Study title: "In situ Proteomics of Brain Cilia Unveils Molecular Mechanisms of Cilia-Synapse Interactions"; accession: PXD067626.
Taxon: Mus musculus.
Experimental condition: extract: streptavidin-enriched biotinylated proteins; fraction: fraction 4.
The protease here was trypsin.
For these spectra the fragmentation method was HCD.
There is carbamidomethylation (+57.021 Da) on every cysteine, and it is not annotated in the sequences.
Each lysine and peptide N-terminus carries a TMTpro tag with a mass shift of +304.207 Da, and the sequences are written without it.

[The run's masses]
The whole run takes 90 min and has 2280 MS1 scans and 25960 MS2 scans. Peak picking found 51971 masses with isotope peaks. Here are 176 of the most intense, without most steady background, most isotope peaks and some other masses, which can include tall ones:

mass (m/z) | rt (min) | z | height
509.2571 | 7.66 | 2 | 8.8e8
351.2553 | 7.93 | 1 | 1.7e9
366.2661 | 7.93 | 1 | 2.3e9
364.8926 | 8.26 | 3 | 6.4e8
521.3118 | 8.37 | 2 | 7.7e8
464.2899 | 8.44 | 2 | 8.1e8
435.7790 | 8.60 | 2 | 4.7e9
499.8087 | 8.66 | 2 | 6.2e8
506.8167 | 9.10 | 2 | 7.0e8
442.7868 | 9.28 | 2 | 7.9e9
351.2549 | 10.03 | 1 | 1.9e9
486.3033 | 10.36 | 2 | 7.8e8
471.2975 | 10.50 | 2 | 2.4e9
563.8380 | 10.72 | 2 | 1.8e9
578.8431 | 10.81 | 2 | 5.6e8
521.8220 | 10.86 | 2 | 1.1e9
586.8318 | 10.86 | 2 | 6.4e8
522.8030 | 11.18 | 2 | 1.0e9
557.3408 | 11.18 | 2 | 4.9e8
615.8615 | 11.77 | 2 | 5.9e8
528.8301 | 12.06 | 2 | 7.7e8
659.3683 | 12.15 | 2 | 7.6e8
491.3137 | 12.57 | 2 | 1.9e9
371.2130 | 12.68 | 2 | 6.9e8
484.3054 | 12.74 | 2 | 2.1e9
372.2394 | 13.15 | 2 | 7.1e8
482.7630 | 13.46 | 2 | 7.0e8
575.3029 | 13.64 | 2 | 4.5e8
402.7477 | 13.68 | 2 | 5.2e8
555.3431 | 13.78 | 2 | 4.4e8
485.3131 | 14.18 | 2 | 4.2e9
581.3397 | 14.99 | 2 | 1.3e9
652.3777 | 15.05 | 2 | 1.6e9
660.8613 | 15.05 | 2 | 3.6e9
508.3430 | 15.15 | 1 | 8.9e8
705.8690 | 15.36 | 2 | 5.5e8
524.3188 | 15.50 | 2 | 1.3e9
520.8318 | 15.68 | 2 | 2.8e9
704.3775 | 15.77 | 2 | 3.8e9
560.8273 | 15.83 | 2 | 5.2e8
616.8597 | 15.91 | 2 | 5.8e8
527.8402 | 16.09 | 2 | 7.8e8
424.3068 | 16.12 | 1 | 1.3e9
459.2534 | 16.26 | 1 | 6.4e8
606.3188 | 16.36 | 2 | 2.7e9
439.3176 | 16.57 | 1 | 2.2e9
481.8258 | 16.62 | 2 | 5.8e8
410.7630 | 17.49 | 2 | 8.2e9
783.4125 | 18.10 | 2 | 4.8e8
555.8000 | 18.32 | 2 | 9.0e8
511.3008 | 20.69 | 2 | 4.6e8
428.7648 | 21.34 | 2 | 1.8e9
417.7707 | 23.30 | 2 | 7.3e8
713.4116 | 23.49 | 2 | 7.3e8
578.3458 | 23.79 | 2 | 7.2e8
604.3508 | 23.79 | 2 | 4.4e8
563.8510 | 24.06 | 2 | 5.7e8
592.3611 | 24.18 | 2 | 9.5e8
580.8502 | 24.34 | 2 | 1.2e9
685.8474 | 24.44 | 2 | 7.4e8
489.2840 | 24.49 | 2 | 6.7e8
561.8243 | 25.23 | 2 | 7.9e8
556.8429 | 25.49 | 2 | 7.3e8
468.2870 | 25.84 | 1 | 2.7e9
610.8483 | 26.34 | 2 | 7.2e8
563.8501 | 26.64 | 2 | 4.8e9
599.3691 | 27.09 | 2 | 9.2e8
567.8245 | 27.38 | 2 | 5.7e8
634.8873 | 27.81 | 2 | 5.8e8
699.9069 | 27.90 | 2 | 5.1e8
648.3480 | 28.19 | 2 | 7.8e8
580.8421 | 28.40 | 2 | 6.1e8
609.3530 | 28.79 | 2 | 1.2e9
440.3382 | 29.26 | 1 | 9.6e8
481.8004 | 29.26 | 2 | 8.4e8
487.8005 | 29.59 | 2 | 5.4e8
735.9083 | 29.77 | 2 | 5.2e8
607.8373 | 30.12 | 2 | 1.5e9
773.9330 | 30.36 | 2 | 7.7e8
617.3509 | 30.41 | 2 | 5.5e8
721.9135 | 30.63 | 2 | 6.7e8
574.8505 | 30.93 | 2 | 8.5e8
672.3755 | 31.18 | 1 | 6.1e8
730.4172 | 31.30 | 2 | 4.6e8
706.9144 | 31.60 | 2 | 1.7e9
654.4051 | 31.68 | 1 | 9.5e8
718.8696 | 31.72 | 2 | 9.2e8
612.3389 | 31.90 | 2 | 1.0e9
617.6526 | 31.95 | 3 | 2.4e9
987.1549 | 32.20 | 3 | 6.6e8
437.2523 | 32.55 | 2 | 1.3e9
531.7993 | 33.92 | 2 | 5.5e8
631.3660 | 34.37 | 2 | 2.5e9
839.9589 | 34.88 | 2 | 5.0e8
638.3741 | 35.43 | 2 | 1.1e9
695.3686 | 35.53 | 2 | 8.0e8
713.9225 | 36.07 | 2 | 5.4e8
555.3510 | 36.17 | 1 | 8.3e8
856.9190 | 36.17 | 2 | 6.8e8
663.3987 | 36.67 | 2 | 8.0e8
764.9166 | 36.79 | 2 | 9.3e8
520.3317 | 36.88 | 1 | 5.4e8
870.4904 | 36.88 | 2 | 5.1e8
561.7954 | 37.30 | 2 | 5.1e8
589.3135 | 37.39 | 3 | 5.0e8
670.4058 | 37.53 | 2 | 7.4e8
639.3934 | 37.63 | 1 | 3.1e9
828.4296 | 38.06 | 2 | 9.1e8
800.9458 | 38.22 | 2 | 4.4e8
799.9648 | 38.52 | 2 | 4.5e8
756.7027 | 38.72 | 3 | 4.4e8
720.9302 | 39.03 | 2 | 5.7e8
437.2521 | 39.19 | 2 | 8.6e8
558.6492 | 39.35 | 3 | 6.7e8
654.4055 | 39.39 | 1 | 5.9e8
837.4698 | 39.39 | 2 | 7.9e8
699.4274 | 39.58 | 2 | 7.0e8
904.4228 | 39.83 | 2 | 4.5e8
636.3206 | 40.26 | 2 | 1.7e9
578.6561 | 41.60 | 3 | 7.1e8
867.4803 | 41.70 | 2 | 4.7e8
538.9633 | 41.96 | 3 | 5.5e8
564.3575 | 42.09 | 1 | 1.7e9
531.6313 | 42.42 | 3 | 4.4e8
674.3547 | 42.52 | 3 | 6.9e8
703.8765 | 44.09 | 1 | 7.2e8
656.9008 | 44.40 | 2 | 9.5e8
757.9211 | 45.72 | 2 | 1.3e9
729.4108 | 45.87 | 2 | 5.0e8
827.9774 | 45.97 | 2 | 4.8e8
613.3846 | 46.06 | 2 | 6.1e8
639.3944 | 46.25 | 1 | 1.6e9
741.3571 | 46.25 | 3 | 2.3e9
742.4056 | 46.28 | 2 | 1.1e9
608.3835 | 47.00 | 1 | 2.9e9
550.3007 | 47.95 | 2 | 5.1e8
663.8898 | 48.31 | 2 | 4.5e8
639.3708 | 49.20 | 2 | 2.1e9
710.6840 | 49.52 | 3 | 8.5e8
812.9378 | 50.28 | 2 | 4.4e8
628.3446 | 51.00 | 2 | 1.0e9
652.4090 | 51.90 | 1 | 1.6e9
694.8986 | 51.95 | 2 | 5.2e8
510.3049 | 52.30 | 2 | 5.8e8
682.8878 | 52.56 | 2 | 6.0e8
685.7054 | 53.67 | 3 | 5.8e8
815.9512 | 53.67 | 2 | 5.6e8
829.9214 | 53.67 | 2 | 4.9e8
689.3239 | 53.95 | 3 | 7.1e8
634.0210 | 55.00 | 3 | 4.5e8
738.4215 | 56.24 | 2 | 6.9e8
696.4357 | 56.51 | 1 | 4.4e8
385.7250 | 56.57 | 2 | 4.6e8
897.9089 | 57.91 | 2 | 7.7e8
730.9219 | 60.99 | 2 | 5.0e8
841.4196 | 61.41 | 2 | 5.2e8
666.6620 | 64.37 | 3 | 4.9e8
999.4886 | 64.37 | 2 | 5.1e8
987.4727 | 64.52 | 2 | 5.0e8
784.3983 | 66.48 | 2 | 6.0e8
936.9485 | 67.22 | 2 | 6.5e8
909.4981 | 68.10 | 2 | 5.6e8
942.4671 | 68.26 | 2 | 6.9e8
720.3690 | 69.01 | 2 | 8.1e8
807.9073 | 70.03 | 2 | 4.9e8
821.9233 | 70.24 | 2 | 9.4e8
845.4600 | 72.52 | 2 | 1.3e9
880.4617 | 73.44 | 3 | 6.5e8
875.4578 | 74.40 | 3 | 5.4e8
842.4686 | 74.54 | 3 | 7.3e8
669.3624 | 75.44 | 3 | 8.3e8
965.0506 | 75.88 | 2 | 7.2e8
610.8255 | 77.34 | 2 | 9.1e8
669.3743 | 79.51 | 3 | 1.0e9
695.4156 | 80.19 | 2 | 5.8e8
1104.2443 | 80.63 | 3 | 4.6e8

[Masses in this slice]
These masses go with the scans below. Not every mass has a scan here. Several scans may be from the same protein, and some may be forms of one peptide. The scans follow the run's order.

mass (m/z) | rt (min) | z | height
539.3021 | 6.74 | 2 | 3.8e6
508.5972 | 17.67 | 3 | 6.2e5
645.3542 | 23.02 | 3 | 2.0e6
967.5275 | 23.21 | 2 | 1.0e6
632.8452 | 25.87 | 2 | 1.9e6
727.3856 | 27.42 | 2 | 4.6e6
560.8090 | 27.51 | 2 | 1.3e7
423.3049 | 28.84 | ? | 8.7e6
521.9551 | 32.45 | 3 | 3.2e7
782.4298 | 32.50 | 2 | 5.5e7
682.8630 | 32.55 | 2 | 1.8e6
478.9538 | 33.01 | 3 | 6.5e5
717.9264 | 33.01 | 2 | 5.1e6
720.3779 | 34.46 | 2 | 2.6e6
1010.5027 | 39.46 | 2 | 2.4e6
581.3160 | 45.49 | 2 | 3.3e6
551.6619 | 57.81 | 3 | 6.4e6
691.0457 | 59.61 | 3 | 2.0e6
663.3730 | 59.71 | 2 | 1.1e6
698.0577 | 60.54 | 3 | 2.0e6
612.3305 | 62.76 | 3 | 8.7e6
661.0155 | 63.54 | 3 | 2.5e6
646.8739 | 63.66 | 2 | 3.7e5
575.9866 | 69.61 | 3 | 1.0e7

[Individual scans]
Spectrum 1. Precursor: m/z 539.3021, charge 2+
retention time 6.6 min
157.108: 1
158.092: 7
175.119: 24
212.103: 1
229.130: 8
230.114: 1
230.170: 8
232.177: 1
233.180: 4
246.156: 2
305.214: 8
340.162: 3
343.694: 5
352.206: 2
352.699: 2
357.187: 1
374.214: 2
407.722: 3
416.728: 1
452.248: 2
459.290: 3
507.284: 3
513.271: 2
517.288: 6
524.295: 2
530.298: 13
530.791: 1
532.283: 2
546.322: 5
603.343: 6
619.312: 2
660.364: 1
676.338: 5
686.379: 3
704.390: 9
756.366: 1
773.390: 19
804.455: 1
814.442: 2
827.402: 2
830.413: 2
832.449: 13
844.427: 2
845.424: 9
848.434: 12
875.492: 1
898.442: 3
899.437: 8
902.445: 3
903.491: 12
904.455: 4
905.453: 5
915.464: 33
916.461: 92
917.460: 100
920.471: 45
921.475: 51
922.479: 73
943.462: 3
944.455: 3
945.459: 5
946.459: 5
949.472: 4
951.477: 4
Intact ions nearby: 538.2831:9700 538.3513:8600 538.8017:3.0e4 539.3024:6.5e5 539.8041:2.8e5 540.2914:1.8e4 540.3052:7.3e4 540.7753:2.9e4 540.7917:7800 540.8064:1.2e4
Fragment annotation: y1+ = 175.12, y2+ = 246.16, y3+ = 374.21, y5+ = 532.28, y6+ = 619.31, y7+ = 676.34, b2+ = 459.29, b3+ = 546.32, b4+ = 603.34, b5+ = 704.39, b6+ = 832.45, b7+ = 903.49, y1-H2O+ = 157.11, y1-NH3+ = 158.09, y2-NH3+ = 229.13, y3-NH3+ = 357.19, b5-H2O+ = 686.38, b6-H2O+ = 814.44, a6+ = 804.46, a7+ = 875.49, prec-H2O++ = 530.30, prec-NH3++ = 530.79, tag ion = 305.21
Match: PGSGTQAR
Assignment confidence: secure
From: Dihydropyrimidinase-related protein 4 (Dpysl4, O35098)

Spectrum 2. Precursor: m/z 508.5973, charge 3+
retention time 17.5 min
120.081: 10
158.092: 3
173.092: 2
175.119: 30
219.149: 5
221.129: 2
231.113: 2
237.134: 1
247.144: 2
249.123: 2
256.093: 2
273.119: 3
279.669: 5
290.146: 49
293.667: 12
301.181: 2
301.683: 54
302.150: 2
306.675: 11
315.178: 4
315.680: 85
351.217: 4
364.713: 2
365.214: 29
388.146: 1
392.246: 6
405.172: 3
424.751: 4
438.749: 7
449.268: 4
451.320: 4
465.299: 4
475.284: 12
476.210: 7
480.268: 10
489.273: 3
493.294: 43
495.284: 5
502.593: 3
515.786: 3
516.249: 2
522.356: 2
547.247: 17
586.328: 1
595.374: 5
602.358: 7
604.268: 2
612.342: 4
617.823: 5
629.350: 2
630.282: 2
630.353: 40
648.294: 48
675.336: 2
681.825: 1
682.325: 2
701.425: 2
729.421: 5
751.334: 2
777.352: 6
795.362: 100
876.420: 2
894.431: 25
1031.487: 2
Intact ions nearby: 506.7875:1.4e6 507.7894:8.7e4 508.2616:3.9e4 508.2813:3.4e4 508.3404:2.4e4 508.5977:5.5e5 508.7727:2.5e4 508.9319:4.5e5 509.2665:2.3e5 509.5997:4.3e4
Fragment annotation: y1+ = 175.12, y2+ = 290.15, y3+ = 405.17, y4+ = 476.21, y5+ = 547.25, y6+ = 648.29, y7+ = 795.36, y8+ = 894.43, y9+ = 1031.49, y9++ = 516.25, b1+ = 392.25, b2+ = 493.29, b3+ = 630.35, b3++ = 315.68, b4+ = 729.42, b4++ = 365.21, b5++ = 438.75, b6++ = 489.27, b9++ = 617.82, b10++ = 675.34, y1-NH3+ = 158.09, y2-NH3+ = 273.12, y3-NH3+ = 388.15, y6-H2O+ = 630.28, y7-H2O+ = 777.35, y8-H2O+ = 876.42, b2-H2O+ = 475.28, b3-H2O+ = 612.34, b3-H2O++ = 306.68, b6-H2O++ = 480.27, b7-H2O++ = 515.79, a2+ = 465.30, a3+ = 602.36, a4+ = 701.43, prec-H2O+++ = 502.59, internal TA = 173.09, internal VF-CO = 219.15, internal FT-CO = 221.13, internal FT-H2O = 231.11, internal HV = 237.13, internal VF = 247.14, internal FT = 249.12, imm F = 120.08
Match: STHVFTAADDR
Assignment confidence: secure
From: Kinesin-like protein KIF21A (Kif21a, Q9QXL2)

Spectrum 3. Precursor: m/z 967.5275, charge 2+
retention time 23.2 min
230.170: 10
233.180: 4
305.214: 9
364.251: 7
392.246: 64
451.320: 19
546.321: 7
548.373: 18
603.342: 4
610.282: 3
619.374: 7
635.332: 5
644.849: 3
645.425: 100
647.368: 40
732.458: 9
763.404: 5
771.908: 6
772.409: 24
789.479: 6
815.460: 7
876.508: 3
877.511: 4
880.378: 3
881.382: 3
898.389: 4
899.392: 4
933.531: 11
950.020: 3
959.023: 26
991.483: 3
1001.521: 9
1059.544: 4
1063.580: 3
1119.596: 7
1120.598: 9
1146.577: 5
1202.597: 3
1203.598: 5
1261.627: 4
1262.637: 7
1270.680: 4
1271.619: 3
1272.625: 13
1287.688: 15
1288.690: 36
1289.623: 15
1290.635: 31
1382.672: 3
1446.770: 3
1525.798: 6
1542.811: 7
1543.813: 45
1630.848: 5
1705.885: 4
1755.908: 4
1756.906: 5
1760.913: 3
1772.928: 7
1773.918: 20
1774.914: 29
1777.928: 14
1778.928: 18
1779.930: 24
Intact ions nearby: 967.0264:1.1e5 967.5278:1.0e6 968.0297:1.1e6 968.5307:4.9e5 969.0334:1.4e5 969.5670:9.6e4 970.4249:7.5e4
Fragment annotation: y1+ = 451.32, y2+ = 548.37, y3+ = 645.43, y4+ = 732.46, y5+ = 789.48, y6+ = 876.51, y7+ = 933.53, y9+ = 1119.60, y11+ = 1287.69, y14+ = 1542.81, y14++ = 771.91, b1+ = 392.25, b3+ = 546.32, b4+ = 647.37, b6+ = 815.46, b8+ = 1001.52, b11+ = 1202.60, b12+ = 1289.62, b12-H2O+ = 1271.62, a1+ = 364.25, a4+ = 619.37, a12+ = 1261.63, prec-NH3++ = 959.02, tag ion = 305.21, y6+ isotope = 877.51, y9+ isotope = 1120.60
Match: SPGTPAGEGSGSPPK
Assignment confidence: secure
From: Alpha-adducin (Add1, Q9QYC0)

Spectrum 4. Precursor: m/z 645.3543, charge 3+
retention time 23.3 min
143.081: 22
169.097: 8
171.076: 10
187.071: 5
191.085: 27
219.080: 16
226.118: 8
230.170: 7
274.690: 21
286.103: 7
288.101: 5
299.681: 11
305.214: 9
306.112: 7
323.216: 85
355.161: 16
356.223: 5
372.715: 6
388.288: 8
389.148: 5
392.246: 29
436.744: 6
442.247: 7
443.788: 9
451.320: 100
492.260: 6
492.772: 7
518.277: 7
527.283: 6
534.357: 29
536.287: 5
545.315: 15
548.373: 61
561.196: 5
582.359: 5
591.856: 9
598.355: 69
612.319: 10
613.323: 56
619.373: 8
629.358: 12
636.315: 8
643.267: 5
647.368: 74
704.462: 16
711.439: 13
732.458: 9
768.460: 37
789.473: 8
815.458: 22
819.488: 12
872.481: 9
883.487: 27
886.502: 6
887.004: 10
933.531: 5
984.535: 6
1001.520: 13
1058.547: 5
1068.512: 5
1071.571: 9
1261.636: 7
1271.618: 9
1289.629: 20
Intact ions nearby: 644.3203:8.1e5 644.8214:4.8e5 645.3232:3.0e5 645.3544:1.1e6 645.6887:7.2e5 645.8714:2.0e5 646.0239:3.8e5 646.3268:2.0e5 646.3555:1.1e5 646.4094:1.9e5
The same neutral mass as scan 3, at another charge and at about the same time. The peaks in common include scan 3's b6+, b8+, b12+, y1+, y2+, y4+, y5+ and y7+.
Fragment annotation: y1+ = 451.32, y2+ = 548.37, y2++ = 274.69, y3++ = 323.22, y4+ = 732.46, y5+ = 789.47, y7+ = 933.53, b1+ = 392.25, b4+ = 647.37, b6+ = 815.46, b7+ = 872.48, b8+ = 1001.52, b9+ = 1058.55, b12+ = 1289.63, b4-H2O+ = 629.36, b12-H2O+ = 1271.62, a4+ = 619.37, a12+ = 1261.64, internal PA = 169.10, internal GE = 187.07, internal PAG = 226.12, internal PAGE = 355.16, tag ion = 305.21
Match: SPGTPAGEGSGSPPK
Assignment confidence: secure
From: Alpha-adducin (Add1, Q9QYC0)

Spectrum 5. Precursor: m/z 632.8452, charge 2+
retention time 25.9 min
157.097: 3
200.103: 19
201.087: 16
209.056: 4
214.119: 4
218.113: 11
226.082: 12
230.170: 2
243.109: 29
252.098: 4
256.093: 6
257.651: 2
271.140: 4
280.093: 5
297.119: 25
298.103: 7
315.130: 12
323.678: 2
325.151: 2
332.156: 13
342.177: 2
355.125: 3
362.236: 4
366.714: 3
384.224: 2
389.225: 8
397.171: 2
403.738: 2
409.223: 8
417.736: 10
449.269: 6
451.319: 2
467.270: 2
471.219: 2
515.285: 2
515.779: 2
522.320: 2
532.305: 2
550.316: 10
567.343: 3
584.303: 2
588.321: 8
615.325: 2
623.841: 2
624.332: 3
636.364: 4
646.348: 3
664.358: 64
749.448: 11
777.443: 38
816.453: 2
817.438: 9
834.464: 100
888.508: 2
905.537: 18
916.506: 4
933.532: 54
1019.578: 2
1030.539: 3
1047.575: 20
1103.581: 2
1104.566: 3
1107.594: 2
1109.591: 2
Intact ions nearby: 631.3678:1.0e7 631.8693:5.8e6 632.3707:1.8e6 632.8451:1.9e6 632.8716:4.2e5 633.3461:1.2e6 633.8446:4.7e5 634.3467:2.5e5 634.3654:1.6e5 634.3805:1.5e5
Fragment annotation: y2+ = 218.11, y3+ = 332.16, b1+ = 362.24, b2+ = 449.27, b3+ = 550.32, b4+ = 664.36, b5+ = 777.44, b6+ = 834.46, b7+ = 933.53, b8+ = 1047.58, y2-H2O+ = 200.10, y2-NH3+ = 201.09, y3-NH3+ = 315.13, y5-NH3+ = 471.22, y6-NH3+ = 584.30, b3-H2O+ = 532.31, b4-H2O+ = 646.35, b6-H2O+ = 816.45, b6-NH3+ = 817.44, b7-NH3+ = 916.51, b8-NH3+ = 1030.54, a3+ = 522.32, a4+ = 636.36, a5+ = 749.45, a7+ = 905.54, a8+ = 1019.58, prec-H2O++ = 623.84, prec-NH3++ = 624.33, internal GV = 157.10, internal VN = 214.12, internal NQ = 243.11, internal GVN = 271.14, internal VNQ = 342.18, internal NLGV = 384.22
Match: GSTNLGVNQA
Assignment confidence: secure
From: Alpha-adducin (Add1, Q9QYC0)

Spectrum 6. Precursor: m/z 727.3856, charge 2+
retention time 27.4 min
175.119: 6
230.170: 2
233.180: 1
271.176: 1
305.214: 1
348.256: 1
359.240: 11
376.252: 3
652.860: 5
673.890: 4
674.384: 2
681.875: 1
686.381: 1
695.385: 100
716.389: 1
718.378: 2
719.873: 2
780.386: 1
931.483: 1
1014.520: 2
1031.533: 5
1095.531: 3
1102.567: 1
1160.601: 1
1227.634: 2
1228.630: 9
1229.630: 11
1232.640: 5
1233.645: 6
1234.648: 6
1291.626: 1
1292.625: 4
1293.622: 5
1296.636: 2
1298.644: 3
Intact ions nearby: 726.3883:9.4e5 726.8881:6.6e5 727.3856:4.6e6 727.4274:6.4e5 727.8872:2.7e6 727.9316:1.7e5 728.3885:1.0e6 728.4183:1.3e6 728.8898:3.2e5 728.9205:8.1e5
Fragment annotation: y1+ = 175.12, y3+ = 359.24, y6+ = 674.38, y8+ = 931.48, b1+ = 376.25, b4+ = 780.39, b7+ = 1095.53, y2-NH3+ = 271.18, y9-CH4SO+ = 1014.52, b4-CH4SO+ = 716.39, b7-CH4SO+ = 1031.53, b8-CH4SO+ = 1102.57, a1+ = 348.26, prec-CH4SO++ = 695.39, prec-H2O++ = 718.38, tag ion = 305.21
Match: AM[Oxidation]QETVDALR
Assignment confidence: secure
From: Kinesin-like protein KIF21A (Kif21a, Q9QXL2)

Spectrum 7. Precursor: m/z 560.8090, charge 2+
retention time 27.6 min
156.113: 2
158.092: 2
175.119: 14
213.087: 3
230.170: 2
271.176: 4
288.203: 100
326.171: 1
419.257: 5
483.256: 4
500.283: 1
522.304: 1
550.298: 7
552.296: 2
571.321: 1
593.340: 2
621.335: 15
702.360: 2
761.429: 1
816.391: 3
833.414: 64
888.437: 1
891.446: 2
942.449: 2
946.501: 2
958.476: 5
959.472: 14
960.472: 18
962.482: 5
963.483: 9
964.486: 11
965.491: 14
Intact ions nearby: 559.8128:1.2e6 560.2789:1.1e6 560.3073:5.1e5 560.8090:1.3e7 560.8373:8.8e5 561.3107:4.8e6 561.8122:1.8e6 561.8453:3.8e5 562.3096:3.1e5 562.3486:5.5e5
Fragment annotation: y1+ = 175.12, y2+ = 288.20, y4+ = 500.28, y5+ = 571.32, y6+ = 702.36, b1+ = 419.26, b2+ = 550.30, b3+ = 621.34, b5+ = 833.41, b6+ = 946.50, y1-NH3+ = 158.09, y2-NH3+ = 271.18, y4-NH3+ = 483.26, b5-NH3+ = 816.39, a2+ = 522.30, a3+ = 593.34, prec-NH3++ = 552.30, internal PD = 213.09, internal PDL = 326.17
Match: NMAPDLR
Assignment confidence: secure
From: Alpha-adducin (Add1, Q9QYC0)

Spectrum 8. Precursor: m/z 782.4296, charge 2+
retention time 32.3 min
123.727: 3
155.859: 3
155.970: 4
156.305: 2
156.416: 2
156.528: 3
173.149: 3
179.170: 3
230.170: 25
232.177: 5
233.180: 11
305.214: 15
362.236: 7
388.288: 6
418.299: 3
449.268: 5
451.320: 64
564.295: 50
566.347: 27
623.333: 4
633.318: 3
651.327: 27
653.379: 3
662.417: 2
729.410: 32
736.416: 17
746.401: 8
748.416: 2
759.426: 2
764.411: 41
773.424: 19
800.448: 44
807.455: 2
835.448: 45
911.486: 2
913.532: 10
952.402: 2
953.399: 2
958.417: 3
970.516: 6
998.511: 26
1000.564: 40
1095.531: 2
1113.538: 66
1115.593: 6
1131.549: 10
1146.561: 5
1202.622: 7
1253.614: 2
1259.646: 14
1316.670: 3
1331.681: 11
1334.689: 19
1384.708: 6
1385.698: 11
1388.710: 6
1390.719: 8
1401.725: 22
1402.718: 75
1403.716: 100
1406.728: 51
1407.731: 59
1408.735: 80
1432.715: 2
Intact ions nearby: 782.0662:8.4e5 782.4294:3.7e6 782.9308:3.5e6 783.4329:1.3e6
Fragment annotation: y1+ = 451.32, y2+ = 566.35, y3+ = 729.41, y4+ = 800.45, y5+ = 913.53, y6+ = 1000.56, y7+ = 1115.59, y8+ = 1202.62, b1+ = 362.24, b2+ = 449.27, b3+ = 564.30, b4+ = 651.33, b5+ = 764.41, b6+ = 835.45, b7+ = 998.51, b8+ = 1113.54, b4-H2O+ = 633.32, b5-H2O+ = 746.40, b8-H2O+ = 1095.53, a4+ = 623.33, a5+ = 736.42, a6+ = 807.46, a7+ = 970.52, prec-H2O++ = 773.42, tag ion = 305.21
Match: GSDSIAYDK
Assignment confidence: secure
From: Alpha-adducin (Add1, Q9QYC0)

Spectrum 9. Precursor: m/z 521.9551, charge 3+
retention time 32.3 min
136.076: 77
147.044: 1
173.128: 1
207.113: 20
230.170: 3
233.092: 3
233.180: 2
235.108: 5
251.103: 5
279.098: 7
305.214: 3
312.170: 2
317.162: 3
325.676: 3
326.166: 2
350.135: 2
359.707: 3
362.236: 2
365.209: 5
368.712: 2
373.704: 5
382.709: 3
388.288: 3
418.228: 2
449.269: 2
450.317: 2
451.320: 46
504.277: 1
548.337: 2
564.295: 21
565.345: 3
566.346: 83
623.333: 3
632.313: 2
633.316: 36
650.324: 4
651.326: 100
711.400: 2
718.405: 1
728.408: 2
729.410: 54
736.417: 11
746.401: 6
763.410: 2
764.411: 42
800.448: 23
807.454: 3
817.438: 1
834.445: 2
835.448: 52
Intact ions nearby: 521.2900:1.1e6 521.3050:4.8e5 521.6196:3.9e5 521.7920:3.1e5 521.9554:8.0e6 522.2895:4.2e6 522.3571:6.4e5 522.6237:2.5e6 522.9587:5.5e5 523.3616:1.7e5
The same neutral mass as scan 8, in a different charge state and at about the same time. Recurring here: scan 8's b3+, b4+, b5+, b6+, y1+, y2+, y3+ and y4+.
Fragment annotation: y1+ = 451.32, y2+ = 566.35, y3+ = 729.41, y3++ = 365.21, y4+ = 800.45, b1+ = 362.24, b2+ = 449.27, b3+ = 564.30, b4+ = 651.33, b5+ = 764.41, b6+ = 835.45, y2-H2O+ = 548.34, y3-H2O+ = 711.40, b4-H2O+ = 633.32, b5-H2O+ = 746.40, b6-H2O+ = 817.44, a4+ = 623.33, a5+ = 736.42, a6+ = 807.45, internal AY-CO = 207.11, internal AY = 235.11, internal YD-CO = 251.10, internal YD = 279.10, internal AYD = 350.14, imm Y = 136.08, tag ion = 305.21
Match: GSDSIAYDK
Assignment confidence: secure
From: Alpha-adducin (Add1, Q9QYC0)

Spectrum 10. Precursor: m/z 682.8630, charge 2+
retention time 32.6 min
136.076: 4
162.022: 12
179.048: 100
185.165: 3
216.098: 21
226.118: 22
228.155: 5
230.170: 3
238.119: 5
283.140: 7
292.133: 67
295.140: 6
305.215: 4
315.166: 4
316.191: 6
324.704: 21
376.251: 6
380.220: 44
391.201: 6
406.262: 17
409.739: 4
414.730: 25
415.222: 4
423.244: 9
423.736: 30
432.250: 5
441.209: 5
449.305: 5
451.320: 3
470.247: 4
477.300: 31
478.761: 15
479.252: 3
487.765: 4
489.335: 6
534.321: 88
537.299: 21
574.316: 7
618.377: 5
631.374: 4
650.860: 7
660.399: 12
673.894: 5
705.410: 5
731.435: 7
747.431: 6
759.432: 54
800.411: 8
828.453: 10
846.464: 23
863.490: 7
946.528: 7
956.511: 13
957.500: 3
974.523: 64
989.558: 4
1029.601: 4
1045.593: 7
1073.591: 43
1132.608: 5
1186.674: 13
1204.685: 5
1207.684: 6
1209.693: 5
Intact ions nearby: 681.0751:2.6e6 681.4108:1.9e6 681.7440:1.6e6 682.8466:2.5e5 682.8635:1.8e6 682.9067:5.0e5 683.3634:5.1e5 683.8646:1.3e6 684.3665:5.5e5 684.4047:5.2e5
Fragment annotation: y1+ = 179.05, y2+ = 292.13, y3+ = 391.20, b1+ = 406.26, b2+ = 477.30, b3+ = 534.32, b4+ = 631.37, b5+ = 759.43, b6+ = 846.46, b7+ = 974.52, b8+ = 1073.59, b9+ = 1186.67, b6-H2O+ = 828.45, b7-H2O+ = 956.51, b7-NH3+ = 957.50, a2+ = 449.31, a5+ = 731.44, a7+ = 946.53, a8+ = 1045.59, internal QS = 216.10, internal PQ = 226.12, internal GPQ = 283.14, internal SQV = 315.17, internal PQSQ = 441.21, tag ion = 305.22
Match: TAGPQSQVLC
Assignment confidence: secure
From: Alpha-adducin (Add1, Q9QYC0)

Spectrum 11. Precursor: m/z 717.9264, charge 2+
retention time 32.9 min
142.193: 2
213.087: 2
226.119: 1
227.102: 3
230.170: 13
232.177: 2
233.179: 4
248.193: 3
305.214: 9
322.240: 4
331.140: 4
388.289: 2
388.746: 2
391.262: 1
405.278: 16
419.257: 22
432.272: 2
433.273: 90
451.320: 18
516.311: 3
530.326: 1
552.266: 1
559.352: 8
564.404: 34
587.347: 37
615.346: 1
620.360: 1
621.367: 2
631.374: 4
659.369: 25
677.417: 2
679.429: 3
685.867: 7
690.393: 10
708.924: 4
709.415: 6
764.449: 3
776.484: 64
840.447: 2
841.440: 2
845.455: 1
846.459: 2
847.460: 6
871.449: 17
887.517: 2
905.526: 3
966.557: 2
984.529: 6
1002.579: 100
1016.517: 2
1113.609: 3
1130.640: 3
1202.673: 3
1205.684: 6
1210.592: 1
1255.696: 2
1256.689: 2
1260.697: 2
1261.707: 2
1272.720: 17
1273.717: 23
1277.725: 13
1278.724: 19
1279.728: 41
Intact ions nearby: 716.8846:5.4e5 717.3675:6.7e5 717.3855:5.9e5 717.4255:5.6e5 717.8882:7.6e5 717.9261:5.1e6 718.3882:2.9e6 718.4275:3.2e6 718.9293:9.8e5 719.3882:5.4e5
Fragment annotation: y1+ = 451.32, y2+ = 564.40, y3+ = 679.43, y4+ = 776.48, y4++ = 388.75, y5+ = 905.53, y6+ = 1002.58, b1+ = 433.27, b2+ = 530.33, b3+ = 659.37, b5+ = 871.45, b6+ = 984.53, y5-H2O+ = 887.52, a1+ = 405.28, a3+ = 631.37, prec-H2O++ = 708.92, prec-NH3++ = 709.42, internal PD = 213.09, internal PE = 227.10, internal PEPDL = 552.27, tag ion = 305.21
Match: QPEPDLK
Assignment confidence: secure
From: Inter-alpha-trypsin inhibitor heavy chain H5 (Itih5, Q8BJD1)

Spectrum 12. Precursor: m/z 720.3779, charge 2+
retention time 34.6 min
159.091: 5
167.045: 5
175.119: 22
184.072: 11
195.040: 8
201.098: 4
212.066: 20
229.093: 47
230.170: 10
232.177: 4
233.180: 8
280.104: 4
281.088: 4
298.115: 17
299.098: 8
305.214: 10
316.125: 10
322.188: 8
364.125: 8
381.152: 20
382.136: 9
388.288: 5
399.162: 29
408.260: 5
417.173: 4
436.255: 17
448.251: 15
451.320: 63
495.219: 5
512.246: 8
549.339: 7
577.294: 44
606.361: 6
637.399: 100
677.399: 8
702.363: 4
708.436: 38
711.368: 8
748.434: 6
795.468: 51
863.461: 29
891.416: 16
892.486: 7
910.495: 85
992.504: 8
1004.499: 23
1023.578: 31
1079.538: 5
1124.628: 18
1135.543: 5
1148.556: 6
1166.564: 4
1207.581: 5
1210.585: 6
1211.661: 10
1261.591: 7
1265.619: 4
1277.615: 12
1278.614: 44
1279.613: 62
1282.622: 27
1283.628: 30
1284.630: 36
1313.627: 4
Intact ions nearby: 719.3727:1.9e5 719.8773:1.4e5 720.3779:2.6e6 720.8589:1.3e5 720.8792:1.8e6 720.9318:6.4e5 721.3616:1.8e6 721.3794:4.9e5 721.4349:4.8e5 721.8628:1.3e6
Fragment annotation: y1+ = 175.12, y4+ = 448.25, y5+ = 577.29, y9+ = 891.42, y10+ = 1004.50, b1+ = 436.26, b2+ = 549.34, b3+ = 606.36, b4+ = 677.40, b5+ = 748.43, b6+ = 863.46, b7+ = 992.50, b8+ = 1079.54, b9+ = 1166.56, b9-H2O+ = 1148.56, a1+ = 408.26, prec-H2O++ = 711.37, tag ion = 305.21
Match: MLGAADESSVR
Assignment confidence: secure
From: Kinesin-like protein KIF21A (Kif21a, Q9QXL2)

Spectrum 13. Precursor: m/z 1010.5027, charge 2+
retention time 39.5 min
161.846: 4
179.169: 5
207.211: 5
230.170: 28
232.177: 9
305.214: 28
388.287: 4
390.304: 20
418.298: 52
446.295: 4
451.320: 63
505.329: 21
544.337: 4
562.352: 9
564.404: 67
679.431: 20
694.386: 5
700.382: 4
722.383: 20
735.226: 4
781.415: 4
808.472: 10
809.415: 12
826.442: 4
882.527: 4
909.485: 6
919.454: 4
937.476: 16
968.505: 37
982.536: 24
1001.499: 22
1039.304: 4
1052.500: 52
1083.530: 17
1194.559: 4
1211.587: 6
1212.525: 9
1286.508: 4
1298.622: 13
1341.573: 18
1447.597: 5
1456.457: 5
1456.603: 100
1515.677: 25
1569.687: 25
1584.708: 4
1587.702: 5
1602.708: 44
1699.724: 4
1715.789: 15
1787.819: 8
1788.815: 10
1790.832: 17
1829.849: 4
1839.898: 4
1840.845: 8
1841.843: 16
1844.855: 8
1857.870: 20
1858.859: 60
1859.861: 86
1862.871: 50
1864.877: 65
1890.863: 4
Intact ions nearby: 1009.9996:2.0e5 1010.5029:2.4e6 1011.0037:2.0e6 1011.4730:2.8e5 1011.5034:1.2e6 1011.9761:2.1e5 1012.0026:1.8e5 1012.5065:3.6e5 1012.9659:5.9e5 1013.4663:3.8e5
Fragment annotation: y1+ = 451.32, y2+ = 564.40, y3+ = 679.43, y4+ = 808.47, y5+ = 968.51, y6+ = 1083.53, y7+ = 1211.59, y8+ = 1298.62, y10+ = 1515.68, y11+ = 1602.71, b1+ = 418.30, b2+ = 505.33, b3+ = 562.35, b4+ = 722.38, b5+ = 809.42, b6+ = 937.48, b7+ = 1052.50, b8+ = 1212.53, b9+ = 1341.57, b10+ = 1456.60, b11+ = 1569.69, y7-NH3+ = 1194.56, y11-H2O+ = 1584.71, b3-H2O+ = 544.34, a1+ = 390.30, a4+ = 694.39, a5+ = 781.42, prec-H2O++ = 1001.50, tag ion = 305.21
Match: LSGCSQDCEDLK
Assignment confidence: secure
From: Prolow-density lipoprotein receptor-related protein 1 (Lrp1, Q91ZX7)

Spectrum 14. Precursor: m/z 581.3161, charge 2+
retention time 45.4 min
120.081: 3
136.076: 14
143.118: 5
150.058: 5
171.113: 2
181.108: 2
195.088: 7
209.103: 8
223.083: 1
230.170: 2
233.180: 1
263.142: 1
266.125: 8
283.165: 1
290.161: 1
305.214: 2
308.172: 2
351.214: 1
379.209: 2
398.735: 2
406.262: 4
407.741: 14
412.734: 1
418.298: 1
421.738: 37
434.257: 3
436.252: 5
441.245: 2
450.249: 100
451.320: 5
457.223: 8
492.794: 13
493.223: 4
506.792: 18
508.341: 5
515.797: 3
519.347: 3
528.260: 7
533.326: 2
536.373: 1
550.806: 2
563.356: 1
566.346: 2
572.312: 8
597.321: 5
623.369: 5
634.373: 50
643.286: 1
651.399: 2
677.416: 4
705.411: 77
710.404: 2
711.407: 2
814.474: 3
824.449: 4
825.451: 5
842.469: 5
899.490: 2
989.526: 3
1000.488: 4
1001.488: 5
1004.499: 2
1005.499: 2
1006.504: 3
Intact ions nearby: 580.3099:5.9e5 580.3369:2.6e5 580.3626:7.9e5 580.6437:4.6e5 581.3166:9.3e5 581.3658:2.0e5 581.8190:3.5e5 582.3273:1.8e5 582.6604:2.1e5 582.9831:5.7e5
Fragment annotation: y1+ = 150.06, y2+ = 263.14, y4+ = 457.22, y5+ = 528.26, y6+ = 643.29, b1+ = 406.26, b2+ = 519.35, b3+ = 634.37, b4+ = 705.41, b5+ = 842.47, b5++ = 421.74, b6+ = 899.49, b6++ = 450.25, b7++ = 506.79, b5-H2O++ = 412.73, b6-H2O++ = 441.25, a4+ = 677.42, a5+ = 814.47, prec-H2O++ = 572.31, internal GL-CO = 143.12, internal GL = 171.11, internal AH-CO = 181.11, internal HG = 195.09, internal AH = 209.10, internal AHG = 266.13, internal HGL = 308.17, internal AHGL = 379.21, tag ion = 305.21
Match: TIDAHGLM
Assignment confidence: secure
From: Dihydropyrimidinase-related protein 4 (Dpysl4, O35098)

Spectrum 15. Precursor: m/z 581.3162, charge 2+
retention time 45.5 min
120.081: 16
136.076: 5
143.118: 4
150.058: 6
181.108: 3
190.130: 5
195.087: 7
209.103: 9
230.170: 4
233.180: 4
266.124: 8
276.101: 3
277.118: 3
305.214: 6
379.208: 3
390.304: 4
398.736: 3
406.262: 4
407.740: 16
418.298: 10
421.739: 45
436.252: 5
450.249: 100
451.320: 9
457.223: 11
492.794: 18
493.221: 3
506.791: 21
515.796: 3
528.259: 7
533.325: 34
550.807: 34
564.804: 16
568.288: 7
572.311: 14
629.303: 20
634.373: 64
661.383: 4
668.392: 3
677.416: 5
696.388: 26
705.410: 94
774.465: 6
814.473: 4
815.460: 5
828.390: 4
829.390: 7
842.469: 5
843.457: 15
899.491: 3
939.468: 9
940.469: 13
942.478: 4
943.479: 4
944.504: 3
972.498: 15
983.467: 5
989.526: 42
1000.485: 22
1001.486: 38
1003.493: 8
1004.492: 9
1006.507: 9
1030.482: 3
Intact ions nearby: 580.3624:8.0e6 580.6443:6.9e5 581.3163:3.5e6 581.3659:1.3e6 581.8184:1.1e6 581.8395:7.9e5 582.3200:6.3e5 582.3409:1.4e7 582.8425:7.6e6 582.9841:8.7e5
The same precursor as scan 14 and at about the same time. Shared peaks include that scan's b5+, b5++, b6+, b6++, b7++, y1+, y4+ and y5+.
Fragment annotation: y1+ = 150.06, y4+ = 457.22, y5+ = 528.26, b1+ = 406.26, b3+ = 634.37, b4+ = 705.41, b5+ = 842.47, b5++ = 421.74, b6+ = 899.49, b6++ = 450.25, b7++ = 506.79, a4+ = 677.42, a5+ = 814.47, prec-H2O++ = 572.31, internal AH-CO = 181.11, internal HG = 195.09, internal AH = 209.10, internal AHG = 266.12, internal AHGL = 379.21, tag ion = 305.21
Match: TIDAHGLM
Assignment confidence: secure
From: Dihydropyrimidinase-related protein 4 (Dpysl4, O35098)

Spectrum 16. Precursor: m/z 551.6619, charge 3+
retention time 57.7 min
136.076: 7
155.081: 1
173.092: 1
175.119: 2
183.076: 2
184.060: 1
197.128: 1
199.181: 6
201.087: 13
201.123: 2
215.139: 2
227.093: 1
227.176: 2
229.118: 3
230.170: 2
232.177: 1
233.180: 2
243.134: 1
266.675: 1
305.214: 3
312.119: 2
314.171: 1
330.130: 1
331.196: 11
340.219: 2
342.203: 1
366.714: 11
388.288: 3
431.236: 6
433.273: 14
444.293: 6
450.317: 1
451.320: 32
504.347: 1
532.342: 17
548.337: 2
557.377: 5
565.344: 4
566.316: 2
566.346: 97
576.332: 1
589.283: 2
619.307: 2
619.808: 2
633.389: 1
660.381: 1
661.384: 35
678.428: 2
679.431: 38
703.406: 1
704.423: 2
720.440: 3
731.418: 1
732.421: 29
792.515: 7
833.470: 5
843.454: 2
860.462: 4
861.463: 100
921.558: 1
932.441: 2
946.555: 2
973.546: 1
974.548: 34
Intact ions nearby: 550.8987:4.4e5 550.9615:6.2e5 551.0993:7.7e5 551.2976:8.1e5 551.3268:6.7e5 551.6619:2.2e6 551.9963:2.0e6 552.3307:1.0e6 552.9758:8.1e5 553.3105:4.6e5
Fragment annotation: y1+ = 451.32, y2+ = 566.35, y3+ = 679.43, y3++ = 340.22, y4+ = 792.52, y5+ = 921.56, b1+ = 433.27, b2+ = 532.34, b3+ = 661.38, b4+ = 732.42, b5+ = 861.46, b6+ = 974.55, y2-H2O+ = 548.34, b5-H2O+ = 843.45, a2+ = 504.35, a3+ = 633.39, a4+ = 704.42, a5+ = 833.47, a6+ = 946.56, internal EA-CO = 173.09, internal EA-H2O = 183.08, internal LI-CO = 199.18, internal EA = 201.09, internal VE-CO = 201.12, internal EL-CO = 215.14, internal LI = 227.18, internal VE = 229.12, internal EL = 243.13, internal EAE-H2O = 312.12, internal AEL = 314.17, internal EAE = 330.13, internal LID = 342.20, tag ion = 305.21
Match: QVEAELIDK
Assignment confidence: secure
From: Dedicator of cytokinesis protein 3 (Dock3, Q8CIQ7)

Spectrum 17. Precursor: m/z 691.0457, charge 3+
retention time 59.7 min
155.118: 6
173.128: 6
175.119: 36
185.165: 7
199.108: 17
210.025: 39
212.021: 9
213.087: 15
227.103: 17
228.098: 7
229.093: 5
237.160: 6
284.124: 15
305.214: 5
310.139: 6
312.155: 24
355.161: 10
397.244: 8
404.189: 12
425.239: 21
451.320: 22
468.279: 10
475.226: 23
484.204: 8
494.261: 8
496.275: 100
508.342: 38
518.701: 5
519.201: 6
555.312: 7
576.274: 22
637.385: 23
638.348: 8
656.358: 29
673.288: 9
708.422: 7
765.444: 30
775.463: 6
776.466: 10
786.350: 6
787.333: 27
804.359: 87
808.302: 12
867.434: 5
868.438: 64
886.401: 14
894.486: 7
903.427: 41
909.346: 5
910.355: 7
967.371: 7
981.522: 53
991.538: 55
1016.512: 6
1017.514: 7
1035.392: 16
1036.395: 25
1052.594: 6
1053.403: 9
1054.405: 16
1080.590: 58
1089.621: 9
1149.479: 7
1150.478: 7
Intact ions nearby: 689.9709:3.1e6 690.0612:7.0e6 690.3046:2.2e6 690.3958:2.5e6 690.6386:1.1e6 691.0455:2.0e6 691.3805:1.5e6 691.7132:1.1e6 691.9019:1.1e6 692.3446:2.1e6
Fragment annotation: y1+ = 451.32, y2+ = 508.34, y3+ = 637.39, y4+ = 708.42, y5+ = 765.44, y6+ = 894.49, y7+ = 991.54, y7++ = 496.28, b1+ = 468.28, b2+ = 555.31, b3+ = 656.36, b5+ = 868.44, b6+ = 981.52, b7+ = 1080.59, b3-H2O+ = 638.35, a7+ = 1052.59, internal TP = 199.11, internal PD = 213.09, internal PE = 227.10, internal PEG = 284.12, internal PEGA = 355.16, internal PDLV = 425.24, internal PEGAE = 484.20, tag ion = 305.21
Match: YSTPDLVPEGAEGK
Assignment confidence: secure
From: Chromodomain-helicase-DNA-binding protein 5 (Chd5, A2A8L1)

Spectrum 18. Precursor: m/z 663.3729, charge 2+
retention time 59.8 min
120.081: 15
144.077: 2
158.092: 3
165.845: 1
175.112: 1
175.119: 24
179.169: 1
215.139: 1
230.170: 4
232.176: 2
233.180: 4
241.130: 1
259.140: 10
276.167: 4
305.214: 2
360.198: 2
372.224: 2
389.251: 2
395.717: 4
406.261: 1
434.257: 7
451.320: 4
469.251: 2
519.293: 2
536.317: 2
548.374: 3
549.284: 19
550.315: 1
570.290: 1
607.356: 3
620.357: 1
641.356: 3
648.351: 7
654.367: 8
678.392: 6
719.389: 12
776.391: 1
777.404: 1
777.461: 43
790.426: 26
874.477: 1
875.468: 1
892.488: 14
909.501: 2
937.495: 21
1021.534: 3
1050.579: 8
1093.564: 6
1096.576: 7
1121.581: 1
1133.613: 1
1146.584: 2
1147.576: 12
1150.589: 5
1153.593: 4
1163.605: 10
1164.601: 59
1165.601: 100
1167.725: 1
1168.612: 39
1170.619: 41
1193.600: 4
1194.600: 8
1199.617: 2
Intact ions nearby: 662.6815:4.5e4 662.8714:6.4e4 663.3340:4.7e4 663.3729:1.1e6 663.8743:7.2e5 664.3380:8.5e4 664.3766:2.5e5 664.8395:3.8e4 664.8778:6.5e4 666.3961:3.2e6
Fragment annotation: y1+ = 175.12, y2+ = 276.17, y3+ = 389.25, y4+ = 536.32, y5+ = 607.36, y6+ = 678.39, y7+ = 777.46, y8+ = 892.49, b1+ = 434.26, b2+ = 549.28, b3+ = 648.35, b4+ = 719.39, b5+ = 790.43, b6+ = 937.50, b7+ = 1050.58, y1-NH3+ = 158.09, y2-NH3+ = 259.14, y3-NH3+ = 372.22, y4-NH3+ = 519.29, y8-H2O+ = 874.48, y8-NH3+ = 875.47, b8-H2O+ = 1133.61, a1+ = 406.26, a3+ = 620.36, a6+ = 909.50, prec-H2O++ = 654.37, internal IT = 215.14, imm F = 120.08, tag ion = 305.21
Match: EDVAAFITR
Assignment confidence: secure
From: Alanine aminotransferase 2 (Gpt2, Q8BGT5)

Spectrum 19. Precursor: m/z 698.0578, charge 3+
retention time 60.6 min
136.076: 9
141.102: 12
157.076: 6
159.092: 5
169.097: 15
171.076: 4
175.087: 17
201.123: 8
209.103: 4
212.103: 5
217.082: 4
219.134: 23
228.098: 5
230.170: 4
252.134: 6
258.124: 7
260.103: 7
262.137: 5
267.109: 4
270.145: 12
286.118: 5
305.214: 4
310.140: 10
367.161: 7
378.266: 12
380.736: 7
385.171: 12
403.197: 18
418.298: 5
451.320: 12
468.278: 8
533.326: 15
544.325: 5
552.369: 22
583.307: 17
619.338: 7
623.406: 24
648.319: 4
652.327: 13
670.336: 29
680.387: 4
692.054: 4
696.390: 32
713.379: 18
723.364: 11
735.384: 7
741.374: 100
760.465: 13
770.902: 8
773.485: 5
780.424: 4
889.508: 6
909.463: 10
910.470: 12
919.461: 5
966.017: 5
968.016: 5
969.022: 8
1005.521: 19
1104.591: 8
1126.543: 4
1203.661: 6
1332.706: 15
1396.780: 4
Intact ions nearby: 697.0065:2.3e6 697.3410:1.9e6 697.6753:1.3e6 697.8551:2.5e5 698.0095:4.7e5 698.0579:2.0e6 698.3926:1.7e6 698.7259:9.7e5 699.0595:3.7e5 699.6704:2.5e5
Fragment annotation: y1+ = 451.32, y2+ = 552.37, y3+ = 623.41, y4+ = 760.47, y4++ = 380.74, y5+ = 889.51, y7++ = 544.33, y10+ = 1396.78, y11++ = 780.42, b1+ = 418.30, b2+ = 533.33, b3+ = 696.39, b6+ = 1005.52, b7+ = 1104.59, b8+ = 1203.66, b9+ = 1332.71, b10++ = 735.38, b11++ = 770.90, prec-H2O+++ = 692.05, internal PPD = 310.14, imm Y = 136.08, tag ion = 305.21
Match: IDYPPDVVEHATK
Assignment confidence: secure
From: Inter-alpha-trypsin inhibitor heavy chain H5 (Itih5, Q8BJD1)

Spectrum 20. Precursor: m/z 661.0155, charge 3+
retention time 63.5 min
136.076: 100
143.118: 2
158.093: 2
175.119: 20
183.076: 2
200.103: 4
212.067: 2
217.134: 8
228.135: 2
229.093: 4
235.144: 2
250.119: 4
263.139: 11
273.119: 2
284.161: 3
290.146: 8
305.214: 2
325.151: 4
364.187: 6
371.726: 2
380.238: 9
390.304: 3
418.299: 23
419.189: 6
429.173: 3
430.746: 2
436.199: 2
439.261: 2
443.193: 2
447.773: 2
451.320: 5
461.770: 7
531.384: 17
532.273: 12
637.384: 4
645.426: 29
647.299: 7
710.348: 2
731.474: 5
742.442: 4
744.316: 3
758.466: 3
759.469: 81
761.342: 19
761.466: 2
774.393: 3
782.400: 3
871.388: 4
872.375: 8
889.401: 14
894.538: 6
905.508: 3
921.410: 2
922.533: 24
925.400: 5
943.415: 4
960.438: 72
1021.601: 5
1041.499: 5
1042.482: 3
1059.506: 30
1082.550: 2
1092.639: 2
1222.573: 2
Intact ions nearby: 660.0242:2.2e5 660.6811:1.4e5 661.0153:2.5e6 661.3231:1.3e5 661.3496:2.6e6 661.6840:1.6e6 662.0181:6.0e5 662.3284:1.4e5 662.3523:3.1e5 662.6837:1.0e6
Fragment annotation: y1+ = 175.12, y2+ = 290.15, y3+ = 419.19, y4+ = 532.27, y5+ = 647.30, y6+ = 761.34, y7+ = 889.40, y8+ = 960.44, y9+ = 1059.51, y10+ = 1222.57, b1+ = 418.30, b2+ = 531.38, b3+ = 645.43, b4+ = 759.47, b5+ = 922.53, b6+ = 1021.60, b7+ = 1092.64, y1-NH3+ = 158.09, y2-NH3+ = 273.12, y6-NH3+ = 744.32, y7-H2O+ = 871.39, y7-NH3+ = 872.38, y7-H2O++ = 436.20, y8-NH3+ = 943.42, y9-H2O+ = 1041.50, y9-NH3+ = 1042.48, b4-NH3+ = 742.44, b5-NH3+ = 905.51, a1+ = 390.30, a4+ = 731.47, a5+ = 894.54, internal AQ = 200.10, internal LN = 228.14, internal NN = 229.09, internal YV-CO = 235.14, internal YV = 263.14, internal AQND = 429.17, imm Y = 136.08, tag ion = 305.21
Match: LLNNYVAQNDIEDR
Assignment confidence: secure
From: Inter-alpha-trypsin inhibitor heavy chain H5 (Itih5, Q8BJD1)

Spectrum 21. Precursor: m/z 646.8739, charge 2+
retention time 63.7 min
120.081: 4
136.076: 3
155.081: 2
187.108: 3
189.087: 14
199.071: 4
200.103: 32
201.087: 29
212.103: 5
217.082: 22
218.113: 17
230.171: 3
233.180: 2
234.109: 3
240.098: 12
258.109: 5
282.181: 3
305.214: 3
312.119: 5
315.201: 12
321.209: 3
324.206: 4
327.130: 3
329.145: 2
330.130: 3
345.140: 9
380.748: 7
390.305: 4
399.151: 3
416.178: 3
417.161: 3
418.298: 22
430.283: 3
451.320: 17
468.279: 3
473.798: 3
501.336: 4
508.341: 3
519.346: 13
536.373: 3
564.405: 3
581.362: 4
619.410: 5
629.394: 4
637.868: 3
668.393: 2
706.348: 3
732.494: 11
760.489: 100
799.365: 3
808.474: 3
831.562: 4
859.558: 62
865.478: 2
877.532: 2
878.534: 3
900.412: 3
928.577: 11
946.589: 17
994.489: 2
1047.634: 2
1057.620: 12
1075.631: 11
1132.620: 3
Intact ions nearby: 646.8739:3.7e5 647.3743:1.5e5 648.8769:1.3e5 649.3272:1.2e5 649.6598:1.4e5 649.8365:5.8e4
Fragment annotation: y2+ = 218.11, b1+ = 418.30, b2+ = 519.35, b4+ = 760.49, b5+ = 859.56, b6+ = 946.59, b7+ = 1075.63, y2-H2O+ = 200.10, y2-NH3+ = 201.09, y3-H2O+ = 329.15, y3-NH3+ = 330.13, y4-H2O+ = 416.18, y4-NH3+ = 417.16, b2-H2O+ = 501.34, b3-H2O+ = 629.39, b6-H2O+ = 928.58, b7-H2O+ = 1057.62, a1+ = 390.31, a3+ = 619.41, a4+ = 732.49, a5+ = 831.56, a7+ = 1047.63, prec-H2O++ = 637.87, internal VS = 187.11, internal SE-CO = 189.09, internal SE-H2O = 199.07, internal SE = 217.08, internal EQ-H2O = 240.10, internal EQ = 258.11, internal SEQ-H2O = 327.13, internal SEQ = 345.14, tag ion = 305.21
Match: ITQLVSEQA
Assignment confidence: secure
From: Kinesin-like protein KIF21A (Kif21a, Q9QXL2)

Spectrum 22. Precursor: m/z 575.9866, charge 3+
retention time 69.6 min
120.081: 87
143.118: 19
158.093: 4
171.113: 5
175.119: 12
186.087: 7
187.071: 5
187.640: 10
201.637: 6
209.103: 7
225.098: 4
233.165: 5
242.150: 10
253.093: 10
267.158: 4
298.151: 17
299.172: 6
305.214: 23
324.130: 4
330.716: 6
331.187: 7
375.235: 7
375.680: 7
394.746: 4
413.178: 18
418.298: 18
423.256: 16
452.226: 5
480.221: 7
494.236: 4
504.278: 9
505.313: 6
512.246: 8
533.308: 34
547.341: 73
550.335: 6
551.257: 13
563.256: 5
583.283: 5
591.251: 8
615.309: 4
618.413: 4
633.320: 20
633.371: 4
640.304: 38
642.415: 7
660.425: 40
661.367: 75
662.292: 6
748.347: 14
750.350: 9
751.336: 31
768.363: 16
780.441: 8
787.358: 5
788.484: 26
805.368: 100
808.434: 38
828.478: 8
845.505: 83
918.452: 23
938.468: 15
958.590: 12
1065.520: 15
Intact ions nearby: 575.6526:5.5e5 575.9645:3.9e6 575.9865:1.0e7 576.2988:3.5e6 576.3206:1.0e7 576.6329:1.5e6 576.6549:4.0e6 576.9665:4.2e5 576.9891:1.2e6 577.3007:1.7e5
Fragment annotation: y3+ = 298.15, y4+ = 413.18, y5+ = 512.25, y6+ = 583.28, y7+ = 640.30, y8+ = 768.36, y10+ = 938.47, b1+ = 418.30, b2+ = 547.34, b3+ = 660.43, b4+ = 788.48, b5+ = 845.51, b6+ = 958.59, y5-H2O+ = 494.24, y8-H2O+ = 750.35, y8-NH3+ = 751.34, y8-H2O++ = 375.68, b3-H2O+ = 642.42, b5-NH3+ = 828.48, internal LQG = 299.17, internal DHA = 324.13, tag ion = 305.21
Match: LELQGIQGAVDHAA
Assignment confidence: secure
From: Glyoxalase domain-containing protein 4 (Glod4, Q9CPV4)

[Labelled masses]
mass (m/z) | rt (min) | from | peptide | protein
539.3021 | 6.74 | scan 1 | PGSGTQAR | Dpysl4
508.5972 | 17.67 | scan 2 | STHVFTAADDR | Kif21a
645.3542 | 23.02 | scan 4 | SPGTPAGEGSGSPPK | Add1
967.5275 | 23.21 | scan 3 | SPGTPAGEGSGSPPK | Add1
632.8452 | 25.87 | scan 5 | GSTNLGVNQA | Add1
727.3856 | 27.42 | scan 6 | AM[Oxidation]QETVDALR | Kif21a
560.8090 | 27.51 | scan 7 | NMAPDLR | Add1
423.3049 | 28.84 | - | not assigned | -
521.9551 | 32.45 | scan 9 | GSDSIAYDK | Add1
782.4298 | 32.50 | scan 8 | GSDSIAYDK | Add1
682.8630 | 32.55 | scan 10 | TAGPQSQVLC | Add1
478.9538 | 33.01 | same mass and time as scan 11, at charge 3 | QPEPDLK | Itih5
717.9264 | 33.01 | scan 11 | QPEPDLK | Itih5
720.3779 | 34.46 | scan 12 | MLGAADESSVR | Kif21a
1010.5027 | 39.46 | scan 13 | LSGCSQDCEDLK | Lrp1
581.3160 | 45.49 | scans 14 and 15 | TIDAHGLM | Dpysl4
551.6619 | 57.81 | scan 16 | QVEAELIDK | Dock3
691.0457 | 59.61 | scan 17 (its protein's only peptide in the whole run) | YSTPDLVPEGAEGK | Chd5 (rests on one peptide)
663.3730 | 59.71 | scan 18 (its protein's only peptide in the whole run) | EDVAAFITR | Gpt2 (rests on one peptide)
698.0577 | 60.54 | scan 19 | IDYPPDVVEHATK | Itih5
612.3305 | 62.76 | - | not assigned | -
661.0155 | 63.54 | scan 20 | LLNNYVAQNDIEDR | Itih5
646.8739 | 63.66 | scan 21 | ITQLVSEQA | Kif21a
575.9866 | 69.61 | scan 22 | LELQGIQGAVDHAA | Glod4

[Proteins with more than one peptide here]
- Scans 1, 14 and 15: 2 peptides of Dihydropyrimidinase-related protein 4 (Dpysl4, O35098). These scans cover residues 57-64 and 512-519 of its 572 residues.
- Scans 2, 6, 12 and 21: 4 peptides of Kinesin-like protein KIF21A (Kif21a, Q9QXL2). These scans cover residues 1-11, 441-450, 453-461 and 1634-1644 of its 1672 residues.
- Scans 3, 4, 5, 7, 8, 9 and 10: 5 peptides of Alpha-adducin (Add1, Q9QYC0). These scans cover residues 40-46, 132-140, 210-219, 355-369 and 516-525 of its 735 residues.
- Scans 11, 19 and 20: 3 peptides of Inter-alpha-trypsin inhibitor heavy chain H5 (Itih5, Q8BJD1). These scans cover residues 383-396, 488-500 and 658-664 of its 952 residues.